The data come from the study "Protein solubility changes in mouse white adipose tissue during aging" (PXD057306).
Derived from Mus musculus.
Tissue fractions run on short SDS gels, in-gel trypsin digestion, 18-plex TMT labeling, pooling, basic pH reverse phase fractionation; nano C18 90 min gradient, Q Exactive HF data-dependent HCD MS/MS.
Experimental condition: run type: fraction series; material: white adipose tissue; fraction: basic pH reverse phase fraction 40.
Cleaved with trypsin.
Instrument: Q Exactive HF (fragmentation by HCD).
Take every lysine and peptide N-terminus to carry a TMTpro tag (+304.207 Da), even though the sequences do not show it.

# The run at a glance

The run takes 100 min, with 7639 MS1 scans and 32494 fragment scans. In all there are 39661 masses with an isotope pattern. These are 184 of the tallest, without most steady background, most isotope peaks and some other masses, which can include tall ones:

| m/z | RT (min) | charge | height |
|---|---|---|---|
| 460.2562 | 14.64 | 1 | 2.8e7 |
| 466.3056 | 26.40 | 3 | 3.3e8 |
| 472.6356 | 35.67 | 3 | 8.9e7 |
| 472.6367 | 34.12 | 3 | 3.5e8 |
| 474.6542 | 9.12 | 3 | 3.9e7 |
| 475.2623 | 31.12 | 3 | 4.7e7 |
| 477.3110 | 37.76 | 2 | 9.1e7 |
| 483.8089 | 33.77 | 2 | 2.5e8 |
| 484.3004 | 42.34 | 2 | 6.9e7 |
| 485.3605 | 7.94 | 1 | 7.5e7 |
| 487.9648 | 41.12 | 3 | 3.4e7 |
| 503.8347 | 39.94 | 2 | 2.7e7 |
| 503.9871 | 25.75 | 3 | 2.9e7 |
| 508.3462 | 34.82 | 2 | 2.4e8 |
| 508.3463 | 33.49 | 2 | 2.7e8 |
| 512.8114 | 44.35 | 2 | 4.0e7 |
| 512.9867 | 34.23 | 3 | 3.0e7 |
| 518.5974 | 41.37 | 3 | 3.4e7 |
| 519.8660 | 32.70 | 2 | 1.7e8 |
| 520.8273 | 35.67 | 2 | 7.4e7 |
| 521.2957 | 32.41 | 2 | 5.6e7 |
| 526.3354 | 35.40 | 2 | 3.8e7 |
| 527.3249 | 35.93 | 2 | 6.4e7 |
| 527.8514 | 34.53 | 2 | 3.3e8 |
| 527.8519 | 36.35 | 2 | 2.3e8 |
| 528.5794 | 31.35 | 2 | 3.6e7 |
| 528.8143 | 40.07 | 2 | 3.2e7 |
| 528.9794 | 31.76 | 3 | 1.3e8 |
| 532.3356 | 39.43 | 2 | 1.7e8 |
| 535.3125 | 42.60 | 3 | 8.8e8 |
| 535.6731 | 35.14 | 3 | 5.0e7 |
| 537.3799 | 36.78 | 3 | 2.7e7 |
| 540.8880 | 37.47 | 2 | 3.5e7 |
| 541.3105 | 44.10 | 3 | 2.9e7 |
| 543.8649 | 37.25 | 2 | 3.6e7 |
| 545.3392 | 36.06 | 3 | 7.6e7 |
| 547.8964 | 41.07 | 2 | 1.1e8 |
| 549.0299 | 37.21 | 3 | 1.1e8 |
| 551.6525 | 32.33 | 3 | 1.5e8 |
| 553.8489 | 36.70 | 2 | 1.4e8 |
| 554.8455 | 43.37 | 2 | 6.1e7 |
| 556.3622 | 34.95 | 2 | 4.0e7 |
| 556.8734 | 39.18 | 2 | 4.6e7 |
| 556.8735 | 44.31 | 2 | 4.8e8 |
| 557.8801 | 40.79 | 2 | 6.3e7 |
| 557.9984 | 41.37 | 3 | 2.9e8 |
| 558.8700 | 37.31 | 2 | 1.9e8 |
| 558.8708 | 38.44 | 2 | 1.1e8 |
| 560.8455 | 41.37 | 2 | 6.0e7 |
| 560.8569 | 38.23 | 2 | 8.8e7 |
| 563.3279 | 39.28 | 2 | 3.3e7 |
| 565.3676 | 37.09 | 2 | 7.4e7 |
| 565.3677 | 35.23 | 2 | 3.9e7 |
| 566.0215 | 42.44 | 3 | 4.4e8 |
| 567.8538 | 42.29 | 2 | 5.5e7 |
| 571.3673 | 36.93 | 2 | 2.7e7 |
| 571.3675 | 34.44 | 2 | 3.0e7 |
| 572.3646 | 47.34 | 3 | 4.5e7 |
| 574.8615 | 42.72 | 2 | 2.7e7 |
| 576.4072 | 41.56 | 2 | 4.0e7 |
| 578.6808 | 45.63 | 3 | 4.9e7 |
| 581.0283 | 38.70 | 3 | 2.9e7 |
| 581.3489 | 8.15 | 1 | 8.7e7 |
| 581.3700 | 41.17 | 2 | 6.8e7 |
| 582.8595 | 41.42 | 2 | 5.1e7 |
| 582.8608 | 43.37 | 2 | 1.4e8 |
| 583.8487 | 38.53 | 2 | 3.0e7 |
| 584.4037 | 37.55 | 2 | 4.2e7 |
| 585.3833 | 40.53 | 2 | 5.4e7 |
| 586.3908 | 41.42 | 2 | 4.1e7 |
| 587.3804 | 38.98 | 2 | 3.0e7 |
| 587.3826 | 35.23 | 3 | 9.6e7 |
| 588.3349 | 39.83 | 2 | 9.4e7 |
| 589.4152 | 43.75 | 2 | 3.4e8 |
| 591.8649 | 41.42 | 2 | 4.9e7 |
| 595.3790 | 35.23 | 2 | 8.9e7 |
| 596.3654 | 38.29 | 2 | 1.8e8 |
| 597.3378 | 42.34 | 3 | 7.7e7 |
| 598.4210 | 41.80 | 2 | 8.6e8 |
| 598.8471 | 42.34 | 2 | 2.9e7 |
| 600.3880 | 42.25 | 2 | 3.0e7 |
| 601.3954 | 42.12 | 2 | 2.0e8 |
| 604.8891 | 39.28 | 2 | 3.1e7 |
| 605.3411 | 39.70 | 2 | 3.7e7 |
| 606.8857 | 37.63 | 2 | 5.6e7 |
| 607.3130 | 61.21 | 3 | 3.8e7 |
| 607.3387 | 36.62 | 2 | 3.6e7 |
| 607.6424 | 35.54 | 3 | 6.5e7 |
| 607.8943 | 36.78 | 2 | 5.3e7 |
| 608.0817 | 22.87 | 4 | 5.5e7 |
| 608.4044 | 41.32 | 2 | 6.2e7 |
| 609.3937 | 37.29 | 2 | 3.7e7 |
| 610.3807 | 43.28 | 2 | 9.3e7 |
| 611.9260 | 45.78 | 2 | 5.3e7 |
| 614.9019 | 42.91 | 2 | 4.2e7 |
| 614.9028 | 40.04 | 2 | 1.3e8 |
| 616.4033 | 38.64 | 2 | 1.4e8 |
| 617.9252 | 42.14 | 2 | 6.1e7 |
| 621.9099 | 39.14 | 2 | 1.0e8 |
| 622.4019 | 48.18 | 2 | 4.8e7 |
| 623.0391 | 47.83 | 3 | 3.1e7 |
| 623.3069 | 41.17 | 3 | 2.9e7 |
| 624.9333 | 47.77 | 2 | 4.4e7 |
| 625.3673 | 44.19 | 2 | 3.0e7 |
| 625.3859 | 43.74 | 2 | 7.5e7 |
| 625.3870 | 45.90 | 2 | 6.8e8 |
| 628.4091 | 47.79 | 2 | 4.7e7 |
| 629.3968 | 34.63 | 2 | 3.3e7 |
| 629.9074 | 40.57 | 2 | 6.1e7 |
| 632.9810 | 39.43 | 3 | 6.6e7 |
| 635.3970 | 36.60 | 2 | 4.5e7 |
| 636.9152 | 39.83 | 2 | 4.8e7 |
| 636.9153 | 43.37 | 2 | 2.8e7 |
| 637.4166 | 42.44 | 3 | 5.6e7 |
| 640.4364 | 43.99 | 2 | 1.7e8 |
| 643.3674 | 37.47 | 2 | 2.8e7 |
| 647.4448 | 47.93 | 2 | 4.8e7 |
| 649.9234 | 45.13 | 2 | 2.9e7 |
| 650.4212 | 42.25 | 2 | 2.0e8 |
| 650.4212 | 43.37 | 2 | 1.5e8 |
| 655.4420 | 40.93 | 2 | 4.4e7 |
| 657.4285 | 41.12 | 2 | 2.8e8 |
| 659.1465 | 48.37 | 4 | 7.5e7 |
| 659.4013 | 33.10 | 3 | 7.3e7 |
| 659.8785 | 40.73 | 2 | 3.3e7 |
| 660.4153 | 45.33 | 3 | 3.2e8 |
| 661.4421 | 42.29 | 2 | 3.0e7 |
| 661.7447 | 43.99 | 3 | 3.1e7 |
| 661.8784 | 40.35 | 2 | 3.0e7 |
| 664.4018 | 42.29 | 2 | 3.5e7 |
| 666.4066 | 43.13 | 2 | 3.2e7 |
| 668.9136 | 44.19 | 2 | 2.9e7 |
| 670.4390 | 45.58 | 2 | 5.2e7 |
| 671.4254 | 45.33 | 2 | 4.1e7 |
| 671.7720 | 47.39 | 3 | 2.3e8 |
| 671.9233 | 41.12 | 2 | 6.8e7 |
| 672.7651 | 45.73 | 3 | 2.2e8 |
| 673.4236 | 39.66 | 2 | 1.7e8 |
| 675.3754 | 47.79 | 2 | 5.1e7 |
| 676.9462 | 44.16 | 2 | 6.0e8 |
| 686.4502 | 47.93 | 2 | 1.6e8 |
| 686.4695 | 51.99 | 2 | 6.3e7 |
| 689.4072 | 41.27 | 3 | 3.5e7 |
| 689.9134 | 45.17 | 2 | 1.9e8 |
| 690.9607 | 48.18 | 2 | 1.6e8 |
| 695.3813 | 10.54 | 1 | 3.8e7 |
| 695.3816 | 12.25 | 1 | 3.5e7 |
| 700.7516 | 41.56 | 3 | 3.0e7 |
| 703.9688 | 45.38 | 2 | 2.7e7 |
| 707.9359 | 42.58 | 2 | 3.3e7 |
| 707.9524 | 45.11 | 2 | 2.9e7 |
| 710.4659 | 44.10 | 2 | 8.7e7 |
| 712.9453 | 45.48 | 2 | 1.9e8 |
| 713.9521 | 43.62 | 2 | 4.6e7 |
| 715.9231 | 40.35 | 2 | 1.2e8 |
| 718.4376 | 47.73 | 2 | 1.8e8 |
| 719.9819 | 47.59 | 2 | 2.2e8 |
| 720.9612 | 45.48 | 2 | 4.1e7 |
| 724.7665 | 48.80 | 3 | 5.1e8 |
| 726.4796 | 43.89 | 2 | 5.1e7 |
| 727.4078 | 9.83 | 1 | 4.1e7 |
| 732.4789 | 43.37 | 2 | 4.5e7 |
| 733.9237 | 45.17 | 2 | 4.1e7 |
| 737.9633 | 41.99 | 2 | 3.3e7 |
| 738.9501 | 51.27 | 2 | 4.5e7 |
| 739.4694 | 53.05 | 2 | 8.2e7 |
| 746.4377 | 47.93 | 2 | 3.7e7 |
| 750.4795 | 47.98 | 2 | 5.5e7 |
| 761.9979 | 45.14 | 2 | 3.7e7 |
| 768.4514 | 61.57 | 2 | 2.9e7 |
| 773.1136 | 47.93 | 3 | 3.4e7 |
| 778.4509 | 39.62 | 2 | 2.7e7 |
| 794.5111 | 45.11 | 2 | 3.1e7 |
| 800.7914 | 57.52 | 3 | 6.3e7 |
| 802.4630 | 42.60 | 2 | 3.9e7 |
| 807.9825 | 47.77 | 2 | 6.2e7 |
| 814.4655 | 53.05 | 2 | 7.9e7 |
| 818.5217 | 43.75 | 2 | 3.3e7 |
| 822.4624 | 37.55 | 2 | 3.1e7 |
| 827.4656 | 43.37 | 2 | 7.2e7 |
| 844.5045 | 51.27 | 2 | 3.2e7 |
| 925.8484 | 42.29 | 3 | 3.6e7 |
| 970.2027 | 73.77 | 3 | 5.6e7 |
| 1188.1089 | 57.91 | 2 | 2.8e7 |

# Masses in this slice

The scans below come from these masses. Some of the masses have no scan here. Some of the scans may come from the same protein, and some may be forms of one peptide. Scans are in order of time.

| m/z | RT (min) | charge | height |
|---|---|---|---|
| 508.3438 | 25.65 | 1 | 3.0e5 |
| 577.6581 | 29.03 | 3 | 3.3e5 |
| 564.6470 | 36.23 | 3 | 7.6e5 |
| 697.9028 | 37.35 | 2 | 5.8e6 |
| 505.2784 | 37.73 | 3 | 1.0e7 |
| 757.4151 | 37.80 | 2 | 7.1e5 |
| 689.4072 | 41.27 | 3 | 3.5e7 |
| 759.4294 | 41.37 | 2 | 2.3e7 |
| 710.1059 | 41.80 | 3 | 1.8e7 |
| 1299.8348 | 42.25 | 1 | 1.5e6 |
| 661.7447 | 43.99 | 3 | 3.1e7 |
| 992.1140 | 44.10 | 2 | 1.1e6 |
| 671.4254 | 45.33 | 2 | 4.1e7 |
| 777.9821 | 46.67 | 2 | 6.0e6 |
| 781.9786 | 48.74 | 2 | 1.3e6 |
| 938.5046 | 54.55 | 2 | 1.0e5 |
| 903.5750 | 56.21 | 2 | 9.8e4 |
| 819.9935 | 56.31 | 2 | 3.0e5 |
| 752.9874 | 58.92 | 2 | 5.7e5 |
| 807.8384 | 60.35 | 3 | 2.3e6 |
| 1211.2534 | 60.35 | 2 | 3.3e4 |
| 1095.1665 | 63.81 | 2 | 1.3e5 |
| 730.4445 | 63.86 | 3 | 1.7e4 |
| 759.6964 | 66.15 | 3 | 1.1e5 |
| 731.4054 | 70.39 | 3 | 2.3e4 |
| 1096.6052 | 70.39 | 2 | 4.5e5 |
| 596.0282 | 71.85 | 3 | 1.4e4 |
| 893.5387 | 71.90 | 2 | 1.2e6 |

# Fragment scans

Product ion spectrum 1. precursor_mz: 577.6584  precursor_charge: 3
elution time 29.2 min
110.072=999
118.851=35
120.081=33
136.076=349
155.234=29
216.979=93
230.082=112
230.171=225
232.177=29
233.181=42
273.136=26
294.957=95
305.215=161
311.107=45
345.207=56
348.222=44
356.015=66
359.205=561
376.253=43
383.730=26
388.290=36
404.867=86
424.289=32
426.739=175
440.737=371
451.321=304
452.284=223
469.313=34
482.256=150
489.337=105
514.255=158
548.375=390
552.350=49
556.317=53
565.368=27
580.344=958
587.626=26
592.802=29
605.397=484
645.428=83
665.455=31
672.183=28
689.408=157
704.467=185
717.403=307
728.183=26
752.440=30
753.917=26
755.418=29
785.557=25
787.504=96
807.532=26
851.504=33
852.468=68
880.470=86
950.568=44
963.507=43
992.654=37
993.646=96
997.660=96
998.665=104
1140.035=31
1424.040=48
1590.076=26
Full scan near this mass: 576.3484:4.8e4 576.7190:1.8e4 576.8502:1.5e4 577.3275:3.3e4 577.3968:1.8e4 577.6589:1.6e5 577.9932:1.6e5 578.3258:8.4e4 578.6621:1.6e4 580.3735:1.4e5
Possible identities:
1. FQHYM[Oxidation]VGPK (99%)
Source protein: Indolethylamine N-methyltransferase (Inmt, P40936)
Interpreted peaks: imm(H) = 110.072, imm(F) = 120.081, imm(Y) = 136.076, tag ion = 305.215, internal YM[Oxidation] = 311.107, b(3)²⁺ = 359.205, a(1) = 424.289, b(4)²⁺ = 440.737, y(1) = 451.321, b(1) = 452.284, b(5)²⁺ = 514.255, y(2) = 548.375, a(2) = 552.350, b(2) = 580.344, y(3) = 605.397, a(3) = 689.408, y(4) = 704.467, b(3) = 717.403, y(5)-CH4SO = 787.504, y(5) = 851.504, a(4) = 852.468, b(4) = 880.470, y(6)-CH4SO = 950.568, b(5)-CH4SO = 963.507

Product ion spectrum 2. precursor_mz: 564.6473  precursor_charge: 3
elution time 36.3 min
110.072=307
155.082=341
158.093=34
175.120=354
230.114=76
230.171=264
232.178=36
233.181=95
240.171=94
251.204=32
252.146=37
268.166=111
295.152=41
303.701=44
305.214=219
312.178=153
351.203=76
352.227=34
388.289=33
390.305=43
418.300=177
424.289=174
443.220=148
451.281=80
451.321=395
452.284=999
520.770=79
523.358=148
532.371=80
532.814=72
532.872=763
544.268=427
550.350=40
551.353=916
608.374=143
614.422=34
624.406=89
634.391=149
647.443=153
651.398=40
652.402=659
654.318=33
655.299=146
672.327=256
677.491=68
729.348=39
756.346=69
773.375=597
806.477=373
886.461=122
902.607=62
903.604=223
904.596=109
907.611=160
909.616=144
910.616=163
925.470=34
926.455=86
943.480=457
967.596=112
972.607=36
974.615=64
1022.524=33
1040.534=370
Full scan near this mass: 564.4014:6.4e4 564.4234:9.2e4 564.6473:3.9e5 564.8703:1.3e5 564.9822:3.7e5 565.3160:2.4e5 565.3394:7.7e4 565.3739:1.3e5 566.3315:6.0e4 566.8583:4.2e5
Possible identities:
1. FVTPGLTQTMHR (99%)
Source protein: Sperm microtubule inner protein 6 (SPMIP6, Q2MH31)
Interpreted peaks: imm(H) = 110.072, internal PG = 155.082, y(1)-NH3 = 158.093, y(1) = 175.120, internal TQ = 230.114, internal PGL = 268.166, y(2)-NH3 = 295.152, tag ion = 305.214, y(2) = 312.178, a(1) = 424.289, y(3) = 443.220, b(1) = 452.284, y(9)²⁺ = 520.770, a(2) = 523.358, y(4) = 544.268, b(2) = 551.353, a(3) = 624.406, b(3)-H2O = 634.391, b(3) = 652.402, y(5)-H2O = 654.318, y(5)-NH3 = 655.299, y(5) = 672.327, y(6)-NH3 = 756.346, y(6) = 773.375, b(5) = 806.477, y(7) = 886.461, y(8)-H2O = 925.470, y(8)-NH3 = 926.455, y(8) = 943.480, y(9)-H2O = 1022.524, y(9) = 1040.534

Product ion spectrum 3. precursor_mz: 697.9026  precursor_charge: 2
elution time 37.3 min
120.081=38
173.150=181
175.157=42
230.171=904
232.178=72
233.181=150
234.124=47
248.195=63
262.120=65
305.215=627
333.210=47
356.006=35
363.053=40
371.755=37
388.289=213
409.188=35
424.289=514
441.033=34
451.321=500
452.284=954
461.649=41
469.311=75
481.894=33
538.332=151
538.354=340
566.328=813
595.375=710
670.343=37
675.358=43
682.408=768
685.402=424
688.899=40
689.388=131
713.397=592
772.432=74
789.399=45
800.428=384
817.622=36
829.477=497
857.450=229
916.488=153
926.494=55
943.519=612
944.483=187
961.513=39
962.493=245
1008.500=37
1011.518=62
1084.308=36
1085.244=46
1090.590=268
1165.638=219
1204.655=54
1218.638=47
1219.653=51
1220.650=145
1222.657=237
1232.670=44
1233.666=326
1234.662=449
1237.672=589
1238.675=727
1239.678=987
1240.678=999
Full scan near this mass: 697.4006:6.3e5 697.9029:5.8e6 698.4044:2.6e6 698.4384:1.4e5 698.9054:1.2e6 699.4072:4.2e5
Possible identities:
1. FNFSGSK (99%)
Source protein: AHNAK nucleoprotein (Ahnak, E9Q616)
Interpreted peaks: imm(F) = 120.081, internal NF-CO = 234.124, internal NF = 262.120, tag ion = 305.215, a(1) = 424.289, y(1) = 451.321, b(1) = 452.284, a(2) = 538.332, y(2) = 538.354, b(2) = 566.328, y(3) = 595.375, y(4) = 682.408, a(3) = 685.402, prec-H2O²⁺ = 688.899, prec-NH3²⁺ = 689.388, b(3) = 713.397, a(4) = 772.432, b(4) = 800.428, y(5) = 829.477, b(5) = 857.450, a(6) = 916.488, y(6)-NH3 = 926.494, y(6) = 943.519, b(6) = 944.483

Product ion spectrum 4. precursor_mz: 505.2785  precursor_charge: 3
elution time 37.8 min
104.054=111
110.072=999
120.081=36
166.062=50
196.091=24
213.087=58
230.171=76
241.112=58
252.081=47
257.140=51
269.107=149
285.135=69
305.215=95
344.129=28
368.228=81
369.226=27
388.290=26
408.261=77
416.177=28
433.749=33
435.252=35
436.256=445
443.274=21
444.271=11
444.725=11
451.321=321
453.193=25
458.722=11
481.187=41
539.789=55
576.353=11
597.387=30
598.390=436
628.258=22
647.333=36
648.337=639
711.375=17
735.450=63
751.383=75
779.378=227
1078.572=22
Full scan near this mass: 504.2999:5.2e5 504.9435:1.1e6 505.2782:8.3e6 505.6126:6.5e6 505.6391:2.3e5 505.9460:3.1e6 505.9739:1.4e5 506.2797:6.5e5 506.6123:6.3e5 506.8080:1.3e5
Possible identities:
1. MPDMHFK (99%)
Source protein: AHNAK nucleoprotein (Ahnak, E9Q616)
Interpreted peaks: imm(M) = 104.054, imm(H) = 110.072, imm(F) = 120.081, internal PD = 213.087, internal MH-CO = 241.112, internal HF-CO = 257.140, internal MH = 269.107, internal HF = 285.135, tag ion = 305.215, internal PDM = 344.129, y(3)²⁺ = 368.228, a(1) = 408.261, internal MHF = 416.177, y(4)²⁺ = 433.749, b(1) = 436.256, y(1) = 451.321, b(5)²⁺ = 458.722, internal PDMH = 481.187, y(6)²⁺ = 539.789, y(2) = 598.390, internal PDMHF = 628.258, b(3) = 648.337, y(3) = 735.450, a(4) = 751.383, b(4) = 779.378, y(6) = 1078.572

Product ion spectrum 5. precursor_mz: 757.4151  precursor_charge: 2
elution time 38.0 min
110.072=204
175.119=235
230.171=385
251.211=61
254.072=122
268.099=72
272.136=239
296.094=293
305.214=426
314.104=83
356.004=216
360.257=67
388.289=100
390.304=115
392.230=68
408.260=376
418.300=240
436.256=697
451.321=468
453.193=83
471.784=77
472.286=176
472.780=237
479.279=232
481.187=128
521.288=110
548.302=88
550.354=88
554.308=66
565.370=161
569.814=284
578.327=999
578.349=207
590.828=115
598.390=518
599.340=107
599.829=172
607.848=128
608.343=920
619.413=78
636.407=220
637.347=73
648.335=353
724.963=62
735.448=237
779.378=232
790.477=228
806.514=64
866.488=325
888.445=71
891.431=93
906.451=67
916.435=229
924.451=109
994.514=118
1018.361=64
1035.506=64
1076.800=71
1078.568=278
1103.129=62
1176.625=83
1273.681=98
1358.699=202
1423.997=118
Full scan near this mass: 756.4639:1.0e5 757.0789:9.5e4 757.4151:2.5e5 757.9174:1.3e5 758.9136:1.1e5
Same neutral mass as scan 4, in a different charge state and at about the same time. The peaks in common include that scan's b(1), b(3), b(4), y(1), y(2), y(3) and y(6).
Possible identities:
1. MPDMHFK (98%)
Source protein: AHNAK nucleoprotein (Ahnak, E9Q616)
Interpreted peaks: imm(H) = 110.072, tag ion = 305.214, a(1) = 408.260, b(1) = 436.256, y(1) = 451.321, internal PDMH = 481.187, y(2) = 598.390, b(3) = 648.335, y(3) = 735.448, b(4) = 779.378, y(4) = 866.488, a(5) = 888.445, b(5) = 916.435, y(6) = 1078.568

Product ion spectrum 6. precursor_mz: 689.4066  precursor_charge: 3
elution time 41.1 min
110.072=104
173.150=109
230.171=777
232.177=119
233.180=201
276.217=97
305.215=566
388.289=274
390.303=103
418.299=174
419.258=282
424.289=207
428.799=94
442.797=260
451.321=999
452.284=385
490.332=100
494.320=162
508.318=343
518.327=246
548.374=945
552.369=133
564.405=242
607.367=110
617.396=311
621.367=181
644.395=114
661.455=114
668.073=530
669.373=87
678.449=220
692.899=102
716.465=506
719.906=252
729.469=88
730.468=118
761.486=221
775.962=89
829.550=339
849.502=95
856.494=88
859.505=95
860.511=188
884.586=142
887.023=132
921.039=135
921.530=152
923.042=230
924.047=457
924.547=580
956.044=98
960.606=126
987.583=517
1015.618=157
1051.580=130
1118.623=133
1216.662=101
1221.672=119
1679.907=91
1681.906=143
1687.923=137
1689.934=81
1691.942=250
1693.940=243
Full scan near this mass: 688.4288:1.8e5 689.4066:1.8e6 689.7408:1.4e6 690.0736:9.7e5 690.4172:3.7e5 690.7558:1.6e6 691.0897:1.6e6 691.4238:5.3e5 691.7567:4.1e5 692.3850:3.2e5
Possible identities:
1. FKMPEM[Oxidation]NIK (99%)
Source protein: AHNAK nucleoprotein (Ahnak, E9Q616)
Interpreted peaks: tag ion = 305.215, a(1) = 424.289, b(2)²⁺ = 442.797, y(1) = 451.321, b(1) = 452.284, b(3)²⁺ = 508.318, y(2) = 564.405, b(5)²⁺ = 621.367, prec-CH4SO³⁺ = 668.073, y(3) = 678.449, y(4)-CH4SO = 761.486, b(2) = 884.586, y(6)-CH4SO = 987.583, y(6) = 1051.580, y(7)-CH4SO = 1118.623

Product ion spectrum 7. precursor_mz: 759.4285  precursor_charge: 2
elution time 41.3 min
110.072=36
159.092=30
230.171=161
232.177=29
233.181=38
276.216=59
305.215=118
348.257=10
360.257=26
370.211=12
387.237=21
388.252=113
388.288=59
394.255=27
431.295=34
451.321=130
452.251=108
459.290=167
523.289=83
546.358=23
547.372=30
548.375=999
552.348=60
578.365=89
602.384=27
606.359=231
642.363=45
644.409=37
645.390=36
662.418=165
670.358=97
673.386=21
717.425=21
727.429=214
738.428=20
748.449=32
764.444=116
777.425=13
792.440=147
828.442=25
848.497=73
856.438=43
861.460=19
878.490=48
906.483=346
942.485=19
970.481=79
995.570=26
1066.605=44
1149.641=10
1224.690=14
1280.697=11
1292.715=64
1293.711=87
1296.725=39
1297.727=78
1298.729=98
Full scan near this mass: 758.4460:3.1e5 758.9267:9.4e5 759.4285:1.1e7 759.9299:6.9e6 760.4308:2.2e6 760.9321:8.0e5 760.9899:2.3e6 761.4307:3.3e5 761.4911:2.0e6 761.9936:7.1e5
Possible identities:
1. M[Oxidation]AFWNPK (99%)
Source protein: Glutathione S-transferase Mu 2 (Gstm2, P15626)
Interpreted peaks: imm(W) = 159.092, tag ion = 305.215, y(1) = 451.321, b(1) = 452.251, b(2)-CH4SO = 459.290, b(2) = 523.289, y(2) = 548.375, b(3)-CH4SO = 606.359, a(3) = 642.363, y(3)-H2O = 644.409, y(3)-NH3 = 645.390, y(3) = 662.418, b(3) = 670.358, prec-CH4SO²⁺ = 727.429, b(4)-CH4SO = 792.440, a(4) = 828.442, y(4) = 848.497, b(4) = 856.438, b(5)-CH4SO = 906.483, a(5) = 942.485, b(5) = 970.481, y(5) = 995.570, y(6) = 1066.605

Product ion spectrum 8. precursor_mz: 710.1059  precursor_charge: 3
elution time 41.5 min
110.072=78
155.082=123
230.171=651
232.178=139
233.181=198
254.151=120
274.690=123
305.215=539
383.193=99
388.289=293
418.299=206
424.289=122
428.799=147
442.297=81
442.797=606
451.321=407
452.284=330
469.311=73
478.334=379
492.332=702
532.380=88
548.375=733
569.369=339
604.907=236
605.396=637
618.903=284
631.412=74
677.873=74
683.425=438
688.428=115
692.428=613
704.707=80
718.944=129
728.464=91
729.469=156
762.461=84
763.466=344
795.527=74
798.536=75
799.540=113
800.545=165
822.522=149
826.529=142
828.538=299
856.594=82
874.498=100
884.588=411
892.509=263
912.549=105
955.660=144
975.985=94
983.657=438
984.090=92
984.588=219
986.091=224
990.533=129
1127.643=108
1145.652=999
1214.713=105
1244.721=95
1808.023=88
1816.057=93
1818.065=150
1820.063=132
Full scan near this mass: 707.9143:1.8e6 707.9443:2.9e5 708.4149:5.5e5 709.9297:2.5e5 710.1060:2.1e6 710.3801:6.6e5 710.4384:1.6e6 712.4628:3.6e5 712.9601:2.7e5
Possible identities:
1. FKVPGVEASGPK (99%)
Source protein: AHNAK nucleoprotein (Ahnak, E9Q616)
Interpreted peaks: internal PG = 155.082, internal VPG = 254.151, y(2)²⁺ = 274.690, tag ion = 305.215, internal PGVE = 383.193, a(1) = 424.289, b(2)²⁺ = 442.797, y(1) = 451.321, b(1) = 452.284, b(3)²⁺ = 492.332, internal KV = 532.380, y(2) = 548.375, b(5)²⁺ = 569.369, y(3) = 605.396, b(6)²⁺ = 618.903, b(7)²⁺ = 683.425, y(4) = 692.428, b(8)²⁺ = 718.944, b(9)²⁺ = 762.461, y(5) = 763.466, a(2) = 856.594, y(6)-H2O = 874.498, b(2) = 884.588, y(6) = 892.509, a(3) = 955.660, b(3) = 983.657, y(9)-H2O = 1127.643, y(9) = 1145.652, y(10) = 1244.721

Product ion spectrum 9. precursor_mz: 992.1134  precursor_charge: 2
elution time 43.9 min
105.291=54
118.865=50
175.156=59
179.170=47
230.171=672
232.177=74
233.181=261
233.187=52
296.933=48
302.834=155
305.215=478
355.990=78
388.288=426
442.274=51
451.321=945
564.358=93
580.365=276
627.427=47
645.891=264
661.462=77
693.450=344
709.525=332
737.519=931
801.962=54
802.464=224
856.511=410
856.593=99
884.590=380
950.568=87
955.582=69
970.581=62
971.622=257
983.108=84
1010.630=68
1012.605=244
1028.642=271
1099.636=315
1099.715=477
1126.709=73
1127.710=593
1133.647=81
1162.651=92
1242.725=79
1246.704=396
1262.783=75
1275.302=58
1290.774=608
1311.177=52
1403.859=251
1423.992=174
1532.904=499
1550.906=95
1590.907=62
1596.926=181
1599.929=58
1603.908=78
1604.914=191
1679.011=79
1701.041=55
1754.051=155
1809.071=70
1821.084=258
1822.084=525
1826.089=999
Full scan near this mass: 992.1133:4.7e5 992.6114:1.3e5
Possible identities:
1. KFSGVYLEK (99%)
Source protein: Indolethylamine N-methyltransferase (Inmt, P40936)
Interpreted peaks: tag ion = 305.215, y(1) = 451.321, b(5)²⁺ = 564.358, y(2) = 580.365, b(6)²⁺ = 645.891, y(3) = 693.450, a(1) = 709.525, b(1) = 737.519, y(4) = 856.511, a(2) = 856.593, b(2) = 884.590, y(5) = 955.582, b(3) = 971.622, prec-H2O²⁺ = 983.108, b(4)-H2O = 1010.630, y(6) = 1012.605, b(4) = 1028.642, y(7) = 1099.636, a(5) = 1099.715, b(5) = 1127.710, y(8) = 1246.704, a(6) = 1262.783, b(6) = 1290.774, b(7) = 1403.859, b(8) = 1532.904

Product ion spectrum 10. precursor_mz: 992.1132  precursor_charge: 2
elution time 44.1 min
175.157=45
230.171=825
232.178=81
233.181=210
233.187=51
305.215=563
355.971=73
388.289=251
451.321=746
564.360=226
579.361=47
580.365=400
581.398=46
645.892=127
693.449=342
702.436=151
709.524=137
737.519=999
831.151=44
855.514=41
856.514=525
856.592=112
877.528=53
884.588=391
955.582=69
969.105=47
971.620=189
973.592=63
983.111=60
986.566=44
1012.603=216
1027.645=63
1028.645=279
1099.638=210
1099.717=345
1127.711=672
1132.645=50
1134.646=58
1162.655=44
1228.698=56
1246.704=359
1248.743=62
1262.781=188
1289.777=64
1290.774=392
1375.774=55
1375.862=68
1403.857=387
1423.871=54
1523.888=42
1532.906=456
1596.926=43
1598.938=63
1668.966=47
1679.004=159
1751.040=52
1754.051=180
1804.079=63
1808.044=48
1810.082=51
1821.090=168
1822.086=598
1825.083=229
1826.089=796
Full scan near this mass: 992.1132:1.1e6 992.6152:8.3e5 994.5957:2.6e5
Same precursor as scan 9 and at about the same time. Shared peaks include scan 9's y(1), y(2), y(3), y(4), y(5), y(6), y(7) and y(8).
Possible identities:
1. KFSGVYLEK (99%)
Source protein: Indolethylamine N-methyltransferase (Inmt, P40936)
Interpreted peaks: tag ion = 305.215, y(1) = 451.321, b(5)²⁺ = 564.360, y(2) = 580.365, b(6)²⁺ = 645.892, y(3) = 693.449, b(7)²⁺ = 702.436, a(1) = 709.524, b(1) = 737.519, y(4) = 856.514, a(2) = 856.592, b(2) = 884.588, y(5) = 955.582, b(3) = 971.620, prec-H2O²⁺ = 983.111, y(6) = 1012.603, b(4) = 1028.645, y(7) = 1099.638, a(5) = 1099.717, b(5) = 1127.711, y(8)-H2O = 1228.698, y(8) = 1246.704, a(6) = 1262.781, b(6) = 1290.774, a(7) = 1375.862, b(7) = 1403.857, b(8) = 1532.906

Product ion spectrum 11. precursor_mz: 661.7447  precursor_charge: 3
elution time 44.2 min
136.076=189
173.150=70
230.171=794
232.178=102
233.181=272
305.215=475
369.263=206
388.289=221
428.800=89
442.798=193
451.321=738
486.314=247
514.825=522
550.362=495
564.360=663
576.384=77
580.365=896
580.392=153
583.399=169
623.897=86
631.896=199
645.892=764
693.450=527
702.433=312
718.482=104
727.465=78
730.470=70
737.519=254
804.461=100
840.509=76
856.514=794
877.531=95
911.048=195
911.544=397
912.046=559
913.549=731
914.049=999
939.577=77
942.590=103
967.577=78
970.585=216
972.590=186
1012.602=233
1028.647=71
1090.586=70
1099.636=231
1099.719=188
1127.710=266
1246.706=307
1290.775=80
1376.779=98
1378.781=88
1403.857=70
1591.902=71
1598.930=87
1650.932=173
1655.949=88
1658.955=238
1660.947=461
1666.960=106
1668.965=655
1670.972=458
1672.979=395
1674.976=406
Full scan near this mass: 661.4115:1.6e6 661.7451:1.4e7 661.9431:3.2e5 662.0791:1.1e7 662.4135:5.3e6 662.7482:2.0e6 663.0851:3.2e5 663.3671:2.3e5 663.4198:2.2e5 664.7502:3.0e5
The same neutral mass as scan 9, at another charge and at about the same time. The peaks in common include that scan's b(7), y(1), y(2), y(3), y(4), y(6), y(7) and y(8).
Possible identities:
1. KFSGVYLEK (99%)
Source protein: Indolethylamine N-methyltransferase (Inmt, P40936)
Interpreted peaks: imm(Y) = 136.076, tag ion = 305.215, b(1)²⁺ = 369.263, b(2)²⁺ = 442.798, y(1) = 451.321, b(3)²⁺ = 486.314, b(4)²⁺ = 514.825, b(5)²⁺ = 564.360, y(2) = 580.365, b(6)²⁺ = 645.892, y(3) = 693.450, b(7)²⁺ = 702.433, b(1) = 737.519, y(4) = 856.514, y(6) = 1012.602, b(4) = 1028.647, y(7) = 1099.636, a(5) = 1099.719, b(5) = 1127.710, y(8) = 1246.706, b(6) = 1290.775, b(7) = 1403.857

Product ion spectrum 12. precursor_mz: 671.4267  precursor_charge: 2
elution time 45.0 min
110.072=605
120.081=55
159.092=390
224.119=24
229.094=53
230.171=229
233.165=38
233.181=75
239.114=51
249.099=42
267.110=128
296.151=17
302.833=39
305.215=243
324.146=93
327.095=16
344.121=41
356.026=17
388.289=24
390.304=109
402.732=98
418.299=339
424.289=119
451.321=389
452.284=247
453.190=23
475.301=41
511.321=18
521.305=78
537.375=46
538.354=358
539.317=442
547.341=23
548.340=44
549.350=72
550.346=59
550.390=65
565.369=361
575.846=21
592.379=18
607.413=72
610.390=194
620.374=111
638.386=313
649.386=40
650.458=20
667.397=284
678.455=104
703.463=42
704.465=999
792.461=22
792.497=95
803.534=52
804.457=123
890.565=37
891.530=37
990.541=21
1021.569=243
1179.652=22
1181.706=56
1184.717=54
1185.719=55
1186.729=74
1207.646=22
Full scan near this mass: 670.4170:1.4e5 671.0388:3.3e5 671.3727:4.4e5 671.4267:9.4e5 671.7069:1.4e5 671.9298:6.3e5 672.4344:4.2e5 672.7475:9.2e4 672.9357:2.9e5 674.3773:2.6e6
Possible identities:
1. FSVPGVK (99%)
Source protein: AHNAK nucleoprotein (Ahnak, E9Q616)
Interpreted peaks: imm(F) = 120.081, tag ion = 305.215, a(1) = 424.289, y(1) = 451.321, b(1) = 452.284, a(2) = 511.321, b(2)-H2O = 521.305, b(2) = 539.317, y(2) = 550.390, y(3) = 607.413, a(3) = 610.390, b(3)-H2O = 620.374, b(3) = 638.386, y(4) = 704.465, b(5) = 792.461, y(5) = 803.534, y(6) = 890.565, b(6) = 891.530
Probably mixed in: IFINNDWHESK, charge 3, m/z 671.04; its peaks: y(2) = 538.354, b(2) = 565.369, y(3) = 667.397, b(3) = 678.455, b(4) = 792.497, y(4) = 804.457, y(5) = 990.541, b(6) = 1021.569, b(7) = 1207.646

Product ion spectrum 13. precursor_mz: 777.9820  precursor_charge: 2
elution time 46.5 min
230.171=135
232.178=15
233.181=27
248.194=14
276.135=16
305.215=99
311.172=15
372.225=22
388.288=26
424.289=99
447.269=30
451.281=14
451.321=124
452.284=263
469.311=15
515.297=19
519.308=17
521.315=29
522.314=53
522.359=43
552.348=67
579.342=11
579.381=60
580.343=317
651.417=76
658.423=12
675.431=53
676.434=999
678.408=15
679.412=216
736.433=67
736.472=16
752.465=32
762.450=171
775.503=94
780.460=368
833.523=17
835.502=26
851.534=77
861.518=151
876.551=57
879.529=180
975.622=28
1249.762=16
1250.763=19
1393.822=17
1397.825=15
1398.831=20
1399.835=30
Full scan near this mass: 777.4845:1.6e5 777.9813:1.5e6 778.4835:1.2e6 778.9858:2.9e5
Possible identities:
1. FQVTVPGAK (99%)
Source protein: AHNAK nucleoprotein (Ahnak, E9Q616)
Interpreted peaks: tag ion = 305.215, a(1) = 424.289, y(1) = 451.321, b(1) = 452.284, y(2) = 522.359, y(8)²⁺ = 552.348, y(3) = 579.381, b(2) = 580.343, a(3) = 651.417, y(4)-H2O = 658.423, y(4) = 676.434, b(3) = 679.412, a(4) = 752.465, b(4)-H2O = 762.450, y(5) = 775.503, b(4) = 780.460, a(5) = 851.534, b(5)-H2O = 861.518, y(6) = 876.551, b(5) = 879.529, y(7) = 975.622

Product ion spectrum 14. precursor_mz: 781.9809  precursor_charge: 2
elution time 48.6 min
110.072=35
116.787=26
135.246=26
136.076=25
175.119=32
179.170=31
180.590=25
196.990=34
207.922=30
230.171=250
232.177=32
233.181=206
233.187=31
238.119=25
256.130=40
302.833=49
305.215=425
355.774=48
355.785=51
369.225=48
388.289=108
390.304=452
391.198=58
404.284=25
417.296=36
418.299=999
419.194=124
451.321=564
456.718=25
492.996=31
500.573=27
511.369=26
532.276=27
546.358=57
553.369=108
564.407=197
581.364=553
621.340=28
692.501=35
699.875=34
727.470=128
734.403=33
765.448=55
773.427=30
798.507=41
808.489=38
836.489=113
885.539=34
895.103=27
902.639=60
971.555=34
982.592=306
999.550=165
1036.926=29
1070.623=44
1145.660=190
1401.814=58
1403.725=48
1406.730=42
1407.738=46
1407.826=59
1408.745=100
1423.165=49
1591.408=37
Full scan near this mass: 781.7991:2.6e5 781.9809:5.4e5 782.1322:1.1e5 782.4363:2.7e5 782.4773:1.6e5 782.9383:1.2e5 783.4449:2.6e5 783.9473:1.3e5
Possible identities:
1. IYPSAYIK (99%)
Source protein: Mothers against decapentaplegic homolog 4 (Smad4, P97471)
Interpreted peaks: imm(Y) = 136.076, internal PSA-H2O = 238.119, internal PSA = 256.130, tag ion = 305.215, a(1) = 390.304, b(1) = 418.299, internal YPSA = 419.194, y(1) = 451.321, internal PSAYI = 532.276, a(2) = 553.369, y(2) = 564.407, b(2) = 581.364, y(3) = 727.470, b(4) = 765.448, y(4) = 798.507, a(5) = 808.489, b(5) = 836.489, y(5) = 885.539, a(6) = 971.555, y(6) = 982.592, b(6) = 999.550, y(7) = 1145.660

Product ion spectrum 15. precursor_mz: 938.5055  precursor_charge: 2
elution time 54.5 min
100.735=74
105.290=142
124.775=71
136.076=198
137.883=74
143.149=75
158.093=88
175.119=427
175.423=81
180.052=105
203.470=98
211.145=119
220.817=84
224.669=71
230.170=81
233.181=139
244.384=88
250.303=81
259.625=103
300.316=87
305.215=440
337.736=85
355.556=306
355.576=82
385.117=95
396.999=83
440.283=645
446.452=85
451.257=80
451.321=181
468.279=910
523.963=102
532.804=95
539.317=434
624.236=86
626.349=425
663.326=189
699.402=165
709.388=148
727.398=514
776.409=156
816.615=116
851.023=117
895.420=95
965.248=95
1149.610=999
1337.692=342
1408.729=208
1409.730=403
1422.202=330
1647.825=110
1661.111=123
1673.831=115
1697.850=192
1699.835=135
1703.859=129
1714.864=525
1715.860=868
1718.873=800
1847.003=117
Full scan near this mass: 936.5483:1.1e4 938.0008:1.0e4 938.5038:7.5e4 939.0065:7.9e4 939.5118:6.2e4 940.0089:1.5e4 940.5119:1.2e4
Possible identities:
1. YASTPLYLGATAGMR (99%)
Source protein: Ectonucleoside triphosphate diphosphohydrolase 2 (Entpd2, O55026)
Interpreted peaks: imm(Y) = 136.076, y(1)-NH3 = 158.093, y(1) = 175.119, internal PL = 211.145, tag ion = 305.215, a(1) = 440.283, b(1) = 468.279, b(2) = 539.317, b(3) = 626.349, y(7) = 663.326, a(4) = 699.402, b(4)-H2O = 709.388, b(4) = 727.398, y(8) = 776.409, y(11) = 1149.610, y(13) = 1337.692, y(14) = 1408.729

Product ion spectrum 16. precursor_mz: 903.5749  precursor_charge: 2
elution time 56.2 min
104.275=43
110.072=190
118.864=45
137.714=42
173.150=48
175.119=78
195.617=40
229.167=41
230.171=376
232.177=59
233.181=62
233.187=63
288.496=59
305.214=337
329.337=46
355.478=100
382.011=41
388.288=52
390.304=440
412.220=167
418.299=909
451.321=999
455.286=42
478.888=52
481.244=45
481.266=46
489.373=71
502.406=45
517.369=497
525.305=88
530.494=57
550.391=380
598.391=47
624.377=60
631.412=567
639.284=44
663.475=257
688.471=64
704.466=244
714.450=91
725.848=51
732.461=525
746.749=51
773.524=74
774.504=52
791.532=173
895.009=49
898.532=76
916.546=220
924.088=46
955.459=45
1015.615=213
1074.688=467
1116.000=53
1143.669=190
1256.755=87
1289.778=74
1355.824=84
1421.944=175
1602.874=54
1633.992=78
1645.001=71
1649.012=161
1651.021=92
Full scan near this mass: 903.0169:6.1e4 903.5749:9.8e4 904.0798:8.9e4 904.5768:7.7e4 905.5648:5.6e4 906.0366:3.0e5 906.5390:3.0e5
Possible identities:
1. LVNTPSVQLVK (99%)
Source protein: [Pyruvate dehydrogenase (acetyl-transferring)] kinase isozyme 4, mitochondrial (Pdk4, O70571)
Interpreted peaks: tag ion = 305.214, a(1) = 390.304, internal VNTP = 412.220, b(1) = 418.299, y(1) = 451.321, a(2) = 489.373, b(2) = 517.369, internal PSVQL = 525.305, y(2) = 550.391, internal PSVQLV = 624.377, b(3) = 631.412, y(3) = 663.475, a(4) = 704.466, b(4)-H2O = 714.450, b(4) = 732.461, y(4)-H2O = 773.524, y(4)-NH3 = 774.504, y(4) = 791.532, b(6)-H2O = 898.532, b(6) = 916.546, b(7) = 1015.615, y(7) = 1074.688, b(8) = 1143.669, b(9) = 1256.755, y(9) = 1289.778, b(10) = 1355.824

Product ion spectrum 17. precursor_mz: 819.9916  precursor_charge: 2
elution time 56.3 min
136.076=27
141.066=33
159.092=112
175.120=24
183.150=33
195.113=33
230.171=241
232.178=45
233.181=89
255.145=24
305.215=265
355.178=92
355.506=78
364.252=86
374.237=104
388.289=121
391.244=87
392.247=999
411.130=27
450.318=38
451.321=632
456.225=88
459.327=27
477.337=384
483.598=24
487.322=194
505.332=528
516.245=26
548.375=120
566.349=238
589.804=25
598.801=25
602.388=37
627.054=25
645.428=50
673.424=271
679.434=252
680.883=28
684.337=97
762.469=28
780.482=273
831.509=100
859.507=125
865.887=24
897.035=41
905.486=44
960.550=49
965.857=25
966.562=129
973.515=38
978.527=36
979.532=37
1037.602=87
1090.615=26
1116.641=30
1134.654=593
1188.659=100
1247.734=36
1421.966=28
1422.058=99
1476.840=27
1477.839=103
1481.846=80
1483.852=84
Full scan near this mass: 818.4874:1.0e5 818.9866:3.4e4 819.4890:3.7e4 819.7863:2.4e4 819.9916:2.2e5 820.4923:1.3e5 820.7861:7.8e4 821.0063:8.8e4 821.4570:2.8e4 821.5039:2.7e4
Possible identities:
1. SIPAWTLDK (99%)
Source protein: 2'-5'-oligoadenylate synthase 1A (Oas1a, P11928)
Interpreted peaks: imm(W) = 159.092, tag ion = 305.215, internal PAW = 355.178, a(1) = 364.252, b(1) = 392.247, y(1) = 451.321, internal PAWT = 456.225, a(2) = 477.337, b(2)-H2O = 487.322, b(2) = 505.332, internal WTLD = 516.245, y(2) = 566.349, b(3) = 602.388, a(4) = 645.428, b(4) = 673.424, y(3) = 679.434, internal PAWTLD = 684.337, y(4)-H2O = 762.469, y(4) = 780.482, a(5) = 831.509, b(5) = 859.507, b(6) = 960.550, y(5) = 966.562, y(6) = 1037.602, y(7)-H2O = 1116.641, y(7) = 1134.654, b(8) = 1188.659, y(8) = 1247.734

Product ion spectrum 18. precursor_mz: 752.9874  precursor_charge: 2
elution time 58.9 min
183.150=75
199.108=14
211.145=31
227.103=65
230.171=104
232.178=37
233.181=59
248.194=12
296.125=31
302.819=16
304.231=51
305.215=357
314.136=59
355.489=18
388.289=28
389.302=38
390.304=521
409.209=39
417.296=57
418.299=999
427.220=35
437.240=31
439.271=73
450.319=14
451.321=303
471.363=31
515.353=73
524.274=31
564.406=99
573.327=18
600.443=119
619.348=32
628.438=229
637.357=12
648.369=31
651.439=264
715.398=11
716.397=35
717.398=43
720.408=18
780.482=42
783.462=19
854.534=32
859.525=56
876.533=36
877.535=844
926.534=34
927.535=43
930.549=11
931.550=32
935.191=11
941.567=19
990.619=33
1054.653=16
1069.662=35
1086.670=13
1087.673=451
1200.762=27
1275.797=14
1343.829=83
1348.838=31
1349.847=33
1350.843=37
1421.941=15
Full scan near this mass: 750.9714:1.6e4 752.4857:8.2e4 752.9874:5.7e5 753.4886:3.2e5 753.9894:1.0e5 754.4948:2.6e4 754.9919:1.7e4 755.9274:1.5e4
Possible identities:
1. LPLPESLK (99%)
Source protein: Protein-L-isoaspartate O-methyltransferase domain-containing protein 1 (Pcmtd1, P59913)
Interpreted peaks: internal PL-CO = 183.150, internal PE-CO = 199.108, internal PL = 211.145, internal PE = 227.103, internal PES-H2O = 296.125, tag ion = 305.215, internal PES = 314.136, a(1) = 390.304, b(1) = 418.299, internal LPES = 427.220, internal PLPE = 437.240, y(5)²⁺ = 439.271, y(1) = 451.321, b(2) = 515.353, internal PLPES = 524.274, y(2) = 564.406, a(3) = 600.443, b(3) = 628.438, internal PLPESL = 637.357, y(3) = 651.439, y(4) = 780.482, b(5) = 854.534, y(5)-H2O = 859.525, y(5) = 877.535, b(6) = 941.567, y(6) = 990.619, b(7) = 1054.653, y(7)-H2O = 1069.662, y(7) = 1087.673

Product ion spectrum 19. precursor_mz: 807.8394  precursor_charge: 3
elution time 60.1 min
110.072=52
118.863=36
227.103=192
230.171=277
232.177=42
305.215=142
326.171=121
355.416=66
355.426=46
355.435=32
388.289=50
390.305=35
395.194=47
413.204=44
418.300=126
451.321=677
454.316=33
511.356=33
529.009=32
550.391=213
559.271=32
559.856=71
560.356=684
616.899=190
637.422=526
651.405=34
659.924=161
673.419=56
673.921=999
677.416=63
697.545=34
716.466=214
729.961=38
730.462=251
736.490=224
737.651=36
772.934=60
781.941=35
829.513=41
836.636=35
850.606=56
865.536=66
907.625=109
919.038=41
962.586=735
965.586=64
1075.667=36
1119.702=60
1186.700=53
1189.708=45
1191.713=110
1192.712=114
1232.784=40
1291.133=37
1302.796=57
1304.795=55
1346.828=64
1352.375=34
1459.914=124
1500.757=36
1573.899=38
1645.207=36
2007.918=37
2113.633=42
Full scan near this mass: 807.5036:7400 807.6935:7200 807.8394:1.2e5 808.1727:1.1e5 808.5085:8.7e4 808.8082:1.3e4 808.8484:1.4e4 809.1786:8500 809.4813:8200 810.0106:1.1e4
Possible identities:
1. LKGPDINLPEVSVK (99%)
Source protein: AHNAK nucleoprotein (Ahnak, E9Q616)
Interpreted peaks: internal PE = 227.103, tag ion = 305.215, internal PDI = 326.171, a(1) = 390.305, internal PEVS = 413.204, b(1) = 418.300, y(1) = 451.321, b(3)²⁺ = 454.316, y(2) = 550.391, b(5)²⁺ = 560.356, b(6)²⁺ = 616.899, y(3) = 637.422, b(7)²⁺ = 673.921, b(8)²⁺ = 730.462, y(4) = 736.490, b(2) = 850.606, y(5) = 865.536, b(3) = 907.625, y(6) = 962.586, y(7) = 1075.667, b(5) = 1119.702, y(8) = 1189.708, b(6) = 1232.784, y(9) = 1302.796, b(7) = 1346.828, b(8) = 1459.914

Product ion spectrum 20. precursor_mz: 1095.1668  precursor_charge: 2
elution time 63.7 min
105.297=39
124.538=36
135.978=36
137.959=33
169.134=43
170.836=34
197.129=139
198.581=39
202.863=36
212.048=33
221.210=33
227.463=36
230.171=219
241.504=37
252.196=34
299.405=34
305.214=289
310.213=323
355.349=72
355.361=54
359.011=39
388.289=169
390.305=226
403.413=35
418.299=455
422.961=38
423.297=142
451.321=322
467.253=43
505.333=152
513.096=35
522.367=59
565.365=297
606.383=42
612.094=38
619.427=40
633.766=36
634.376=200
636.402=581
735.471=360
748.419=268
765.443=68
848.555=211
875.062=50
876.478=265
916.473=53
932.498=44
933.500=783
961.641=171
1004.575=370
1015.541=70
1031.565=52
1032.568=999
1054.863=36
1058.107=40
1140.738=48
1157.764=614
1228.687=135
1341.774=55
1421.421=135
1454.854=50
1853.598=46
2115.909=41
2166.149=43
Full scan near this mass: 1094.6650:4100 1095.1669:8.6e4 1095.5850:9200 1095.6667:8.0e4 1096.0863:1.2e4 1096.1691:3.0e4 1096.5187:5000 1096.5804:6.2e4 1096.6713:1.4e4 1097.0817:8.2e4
Possible identities:
1. ISENQGVPVLIVANK (99%)
Source protein: ADP-ribosylation factor-like protein 4A (Arl4a, P61213)
Interpreted peaks: internal VP-CO = 169.134, internal VP = 197.129, tag ion = 305.214, internal PVL = 310.213, a(1) = 390.305, b(1) = 418.299, internal PVLI = 423.297, y(1) = 451.321, b(2) = 505.333, internal PVLIV = 522.367, y(2) = 565.365, a(3) = 606.383, b(3) = 634.376, y(3) = 636.402, y(4) = 735.471, b(4) = 748.419, y(5) = 848.555, b(5) = 876.478, b(6)-NH3 = 916.473, b(6) = 933.500, y(6) = 961.641, a(7) = 1004.575, b(7)-NH3 = 1015.541, b(7) = 1032.568, y(8)-NH3 = 1140.738, y(8) = 1157.764, b(9) = 1228.687, b(10) = 1341.774, b(11) = 1454.854

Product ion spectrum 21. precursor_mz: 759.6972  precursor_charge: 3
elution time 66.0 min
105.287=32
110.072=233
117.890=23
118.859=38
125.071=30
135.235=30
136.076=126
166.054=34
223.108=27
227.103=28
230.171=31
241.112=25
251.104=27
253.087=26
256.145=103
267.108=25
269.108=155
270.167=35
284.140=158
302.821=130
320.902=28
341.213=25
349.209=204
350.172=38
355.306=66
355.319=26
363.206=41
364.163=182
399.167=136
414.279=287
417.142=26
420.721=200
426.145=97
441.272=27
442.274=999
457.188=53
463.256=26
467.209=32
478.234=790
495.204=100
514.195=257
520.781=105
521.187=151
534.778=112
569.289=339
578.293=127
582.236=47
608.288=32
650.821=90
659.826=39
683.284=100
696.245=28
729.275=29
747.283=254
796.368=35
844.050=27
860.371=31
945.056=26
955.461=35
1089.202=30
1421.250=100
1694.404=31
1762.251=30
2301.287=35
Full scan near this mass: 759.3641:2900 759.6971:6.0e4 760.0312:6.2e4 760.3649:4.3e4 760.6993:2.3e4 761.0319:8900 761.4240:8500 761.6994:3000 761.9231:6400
Possible identities:
1. HPWDDISYVLPEHMSM[Oxidation] (95%)
Source protein: ATP-citrate synthase (Acly, Q91V92)
Interpreted peaks: imm(H) = 110.072, imm(Y) = 136.076, y(1) = 166.054, internal SY-CO = 223.108, internal PE = 227.103, internal HM-CO = 241.112, internal SY = 251.104, y(2) = 253.087, internal PW-CO = 256.145, internal EH = 267.108, internal HM = 269.108, b(2)²⁺ = 270.167, internal PW = 284.140, internal SYV = 350.172, b(3)²⁺ = 363.206, internal PEH = 364.163, internal PWD = 399.167, a(1) = 414.279, internal WDD = 417.142, b(4)²⁺ = 420.721, b(1) = 442.274, y(4)-CH4SO = 457.188, internal ISYV = 463.256, b(5)²⁺ = 478.234, internal PEHM = 495.204, internal PWDD = 514.195, y(4) = 521.187, b(6)²⁺ = 534.778, b(7)-H2O²⁺ = 569.289, b(7)²⁺ = 578.293, internal PEHMS = 582.236, b(8)-H2O²⁺ = 650.821, b(8)²⁺ = 659.826, y(6)-CH4SO = 683.284, y(6)-H2O = 729.275, y(6) = 747.283, y(7)-CH4SO = 796.368, y(7) = 860.371, b(5) = 955.461

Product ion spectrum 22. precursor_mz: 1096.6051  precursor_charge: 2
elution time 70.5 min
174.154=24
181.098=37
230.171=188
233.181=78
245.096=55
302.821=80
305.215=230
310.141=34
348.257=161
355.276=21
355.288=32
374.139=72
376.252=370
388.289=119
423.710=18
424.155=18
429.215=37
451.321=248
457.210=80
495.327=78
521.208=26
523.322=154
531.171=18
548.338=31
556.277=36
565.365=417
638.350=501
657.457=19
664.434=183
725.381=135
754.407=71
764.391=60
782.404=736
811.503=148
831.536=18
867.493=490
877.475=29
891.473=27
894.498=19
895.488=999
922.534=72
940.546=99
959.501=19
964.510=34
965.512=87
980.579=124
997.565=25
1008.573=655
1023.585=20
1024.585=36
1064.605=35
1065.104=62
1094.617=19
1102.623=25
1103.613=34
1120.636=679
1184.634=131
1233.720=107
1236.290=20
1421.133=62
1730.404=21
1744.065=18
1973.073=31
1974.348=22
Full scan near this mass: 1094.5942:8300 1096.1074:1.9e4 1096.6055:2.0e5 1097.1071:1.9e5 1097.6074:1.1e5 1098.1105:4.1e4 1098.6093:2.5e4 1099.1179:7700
Possible identities:
1. AFDSGIIPM[Oxidation]EFVNK (99%)
Source protein: ATP-citrate synthase (Acly, Q91V92)
Interpreted peaks: internal PM[Oxidation] = 245.096, tag ion = 305.215, a(1) = 348.257, internal PM[Oxidation]E = 374.139, b(1) = 376.252, internal M[Oxidation]EF = 424.155, y(1) = 451.321, a(2) = 495.327, internal PM[Oxidation]EF = 521.208, b(2) = 523.322, y(2)-NH3 = 548.338, y(2) = 565.365, b(3) = 638.350, y(3) = 664.434, b(4) = 725.381, a(5) = 754.407, b(5)-H2O = 764.391, b(5) = 782.404, y(4) = 811.503, a(6) = 867.493, b(6)-H2O = 877.475, b(6) = 895.488, y(5)-H2O = 922.534, y(5) = 940.546, a(7) = 980.579, b(7) = 1008.573, y(6)-CH4SO = 1023.585, prec-CH4SO²⁺ = 1064.605, prec-CH4SO²⁺ M+1 = 1065.104, y(7)-CH4SO = 1120.636, y(7) = 1184.634, y(8)-CH4SO = 1233.720

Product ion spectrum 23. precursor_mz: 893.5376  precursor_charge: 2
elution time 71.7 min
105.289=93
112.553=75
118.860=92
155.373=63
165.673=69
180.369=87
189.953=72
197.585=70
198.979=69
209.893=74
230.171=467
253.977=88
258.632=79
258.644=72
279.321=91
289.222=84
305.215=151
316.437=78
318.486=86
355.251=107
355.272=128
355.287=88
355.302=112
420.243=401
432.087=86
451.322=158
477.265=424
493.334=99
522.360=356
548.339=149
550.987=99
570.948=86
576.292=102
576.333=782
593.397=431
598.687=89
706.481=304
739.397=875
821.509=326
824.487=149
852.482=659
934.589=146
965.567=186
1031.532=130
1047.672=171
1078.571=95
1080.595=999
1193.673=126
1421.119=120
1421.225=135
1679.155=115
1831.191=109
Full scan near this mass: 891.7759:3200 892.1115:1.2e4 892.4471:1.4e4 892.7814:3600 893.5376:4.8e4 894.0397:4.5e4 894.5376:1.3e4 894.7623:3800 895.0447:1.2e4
Possible identities:
1. DGVYILDLAAK (99%)
Source protein: ATP-citrate synthase (Acly, Q91V92)
Interpreted peaks: tag ion = 305.215, b(1) = 420.243, y(1) = 451.322, b(2) = 477.265, y(2) = 522.360, a(3) = 548.339, b(3) = 576.333, y(3) = 593.397, y(4) = 706.481, b(4) = 739.397, y(5) = 821.509, a(5) = 824.487, b(5) = 852.482, y(6) = 934.589, b(6) = 965.567, y(7) = 1047.672, b(7) = 1080.595, b(8) = 1193.673

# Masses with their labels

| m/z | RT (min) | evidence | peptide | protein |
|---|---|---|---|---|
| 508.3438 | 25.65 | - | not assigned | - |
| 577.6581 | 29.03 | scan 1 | FQHYM[Oxidation]VGPK | Inmt |
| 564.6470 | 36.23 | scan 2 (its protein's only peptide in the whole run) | FVTPGLTQTMHR | SPMIP6 (rests on one peptide) |
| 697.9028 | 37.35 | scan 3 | FNFSGSK | Ahnak |
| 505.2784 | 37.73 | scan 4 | MPDMHFK | Ahnak |
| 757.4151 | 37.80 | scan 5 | MPDMHFK | Ahnak |
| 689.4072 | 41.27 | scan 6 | FKMPEM[Oxidation]NIK | Ahnak |
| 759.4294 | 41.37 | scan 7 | M[Oxidation]AFWNPK | Gstm2 |
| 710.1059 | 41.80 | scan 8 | FKVPGVEASGPK | Ahnak |
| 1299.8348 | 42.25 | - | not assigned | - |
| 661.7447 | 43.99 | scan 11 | KFSGVYLEK | Inmt |
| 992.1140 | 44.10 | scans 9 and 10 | KFSGVYLEK | Inmt |
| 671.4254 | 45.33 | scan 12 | FSVPGVK | Ahnak |
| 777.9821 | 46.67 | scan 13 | FQVTVPGAK | Ahnak |
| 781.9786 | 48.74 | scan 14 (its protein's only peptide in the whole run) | IYPSAYIK | Smad4 (rests on one peptide) |
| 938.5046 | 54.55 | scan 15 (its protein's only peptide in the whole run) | YASTPLYLGATAGMR | Entpd2 (rests on one peptide) |
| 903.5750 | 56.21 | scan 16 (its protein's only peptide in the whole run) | LVNTPSVQLVK | Pdk4 (rests on one peptide) |
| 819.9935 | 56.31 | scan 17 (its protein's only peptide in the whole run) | SIPAWTLDK | Oas1a (rests on one peptide) |
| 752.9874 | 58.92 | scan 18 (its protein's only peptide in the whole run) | LPLPESLK | Pcmtd1 (rests on one peptide) |
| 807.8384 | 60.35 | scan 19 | LKGPDINLPEVSVK | Ahnak |
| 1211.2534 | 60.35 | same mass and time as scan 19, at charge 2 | LKGPDINLPEVSVK | Ahnak |
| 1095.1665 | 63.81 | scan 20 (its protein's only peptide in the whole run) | ISENQGVPVLIVANK | Arl4a (rests on one peptide) |
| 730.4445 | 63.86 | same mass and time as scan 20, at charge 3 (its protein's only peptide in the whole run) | ISENQGVPVLIVANK | Arl4a (rests on one peptide) |
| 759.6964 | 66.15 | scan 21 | HPWDDISYVLPEHMSM[Oxidation] | Acly |
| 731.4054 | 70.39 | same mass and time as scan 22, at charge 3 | AFDSGIIPM[Oxidation]EFVNK | Acly |
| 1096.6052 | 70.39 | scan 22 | AFDSGIIPM[Oxidation]EFVNK | Acly |
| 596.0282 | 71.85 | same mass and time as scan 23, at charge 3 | DGVYILDLAAK | Acly |
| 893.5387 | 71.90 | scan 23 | DGVYILDLAAK | Acly |

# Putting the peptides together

- Scans 1, 9, 10 and 11: 2 peptides of Indolethylamine N-methyltransferase (Inmt, P40936). These scans cover residues 202-219 of its 264 residues.
- Scans 3, 4, 5, 6, 8, 12, 13 and 19: 7 peptides of AHNAK nucleoprotein (Ahnak, E9Q616). These scans cover residues 246-254, 637-643, 681-694, 1184-1190, 1308-1316, 3085-3091 and 4923-4934 of its 5656 residues.
- Scans 21, 22 and 23: 3 peptides of ATP-citrate synthase (Acly, Q91V92). These scans cover residues 210-220, 939-952 and 1076-1091 of its 1091 residues.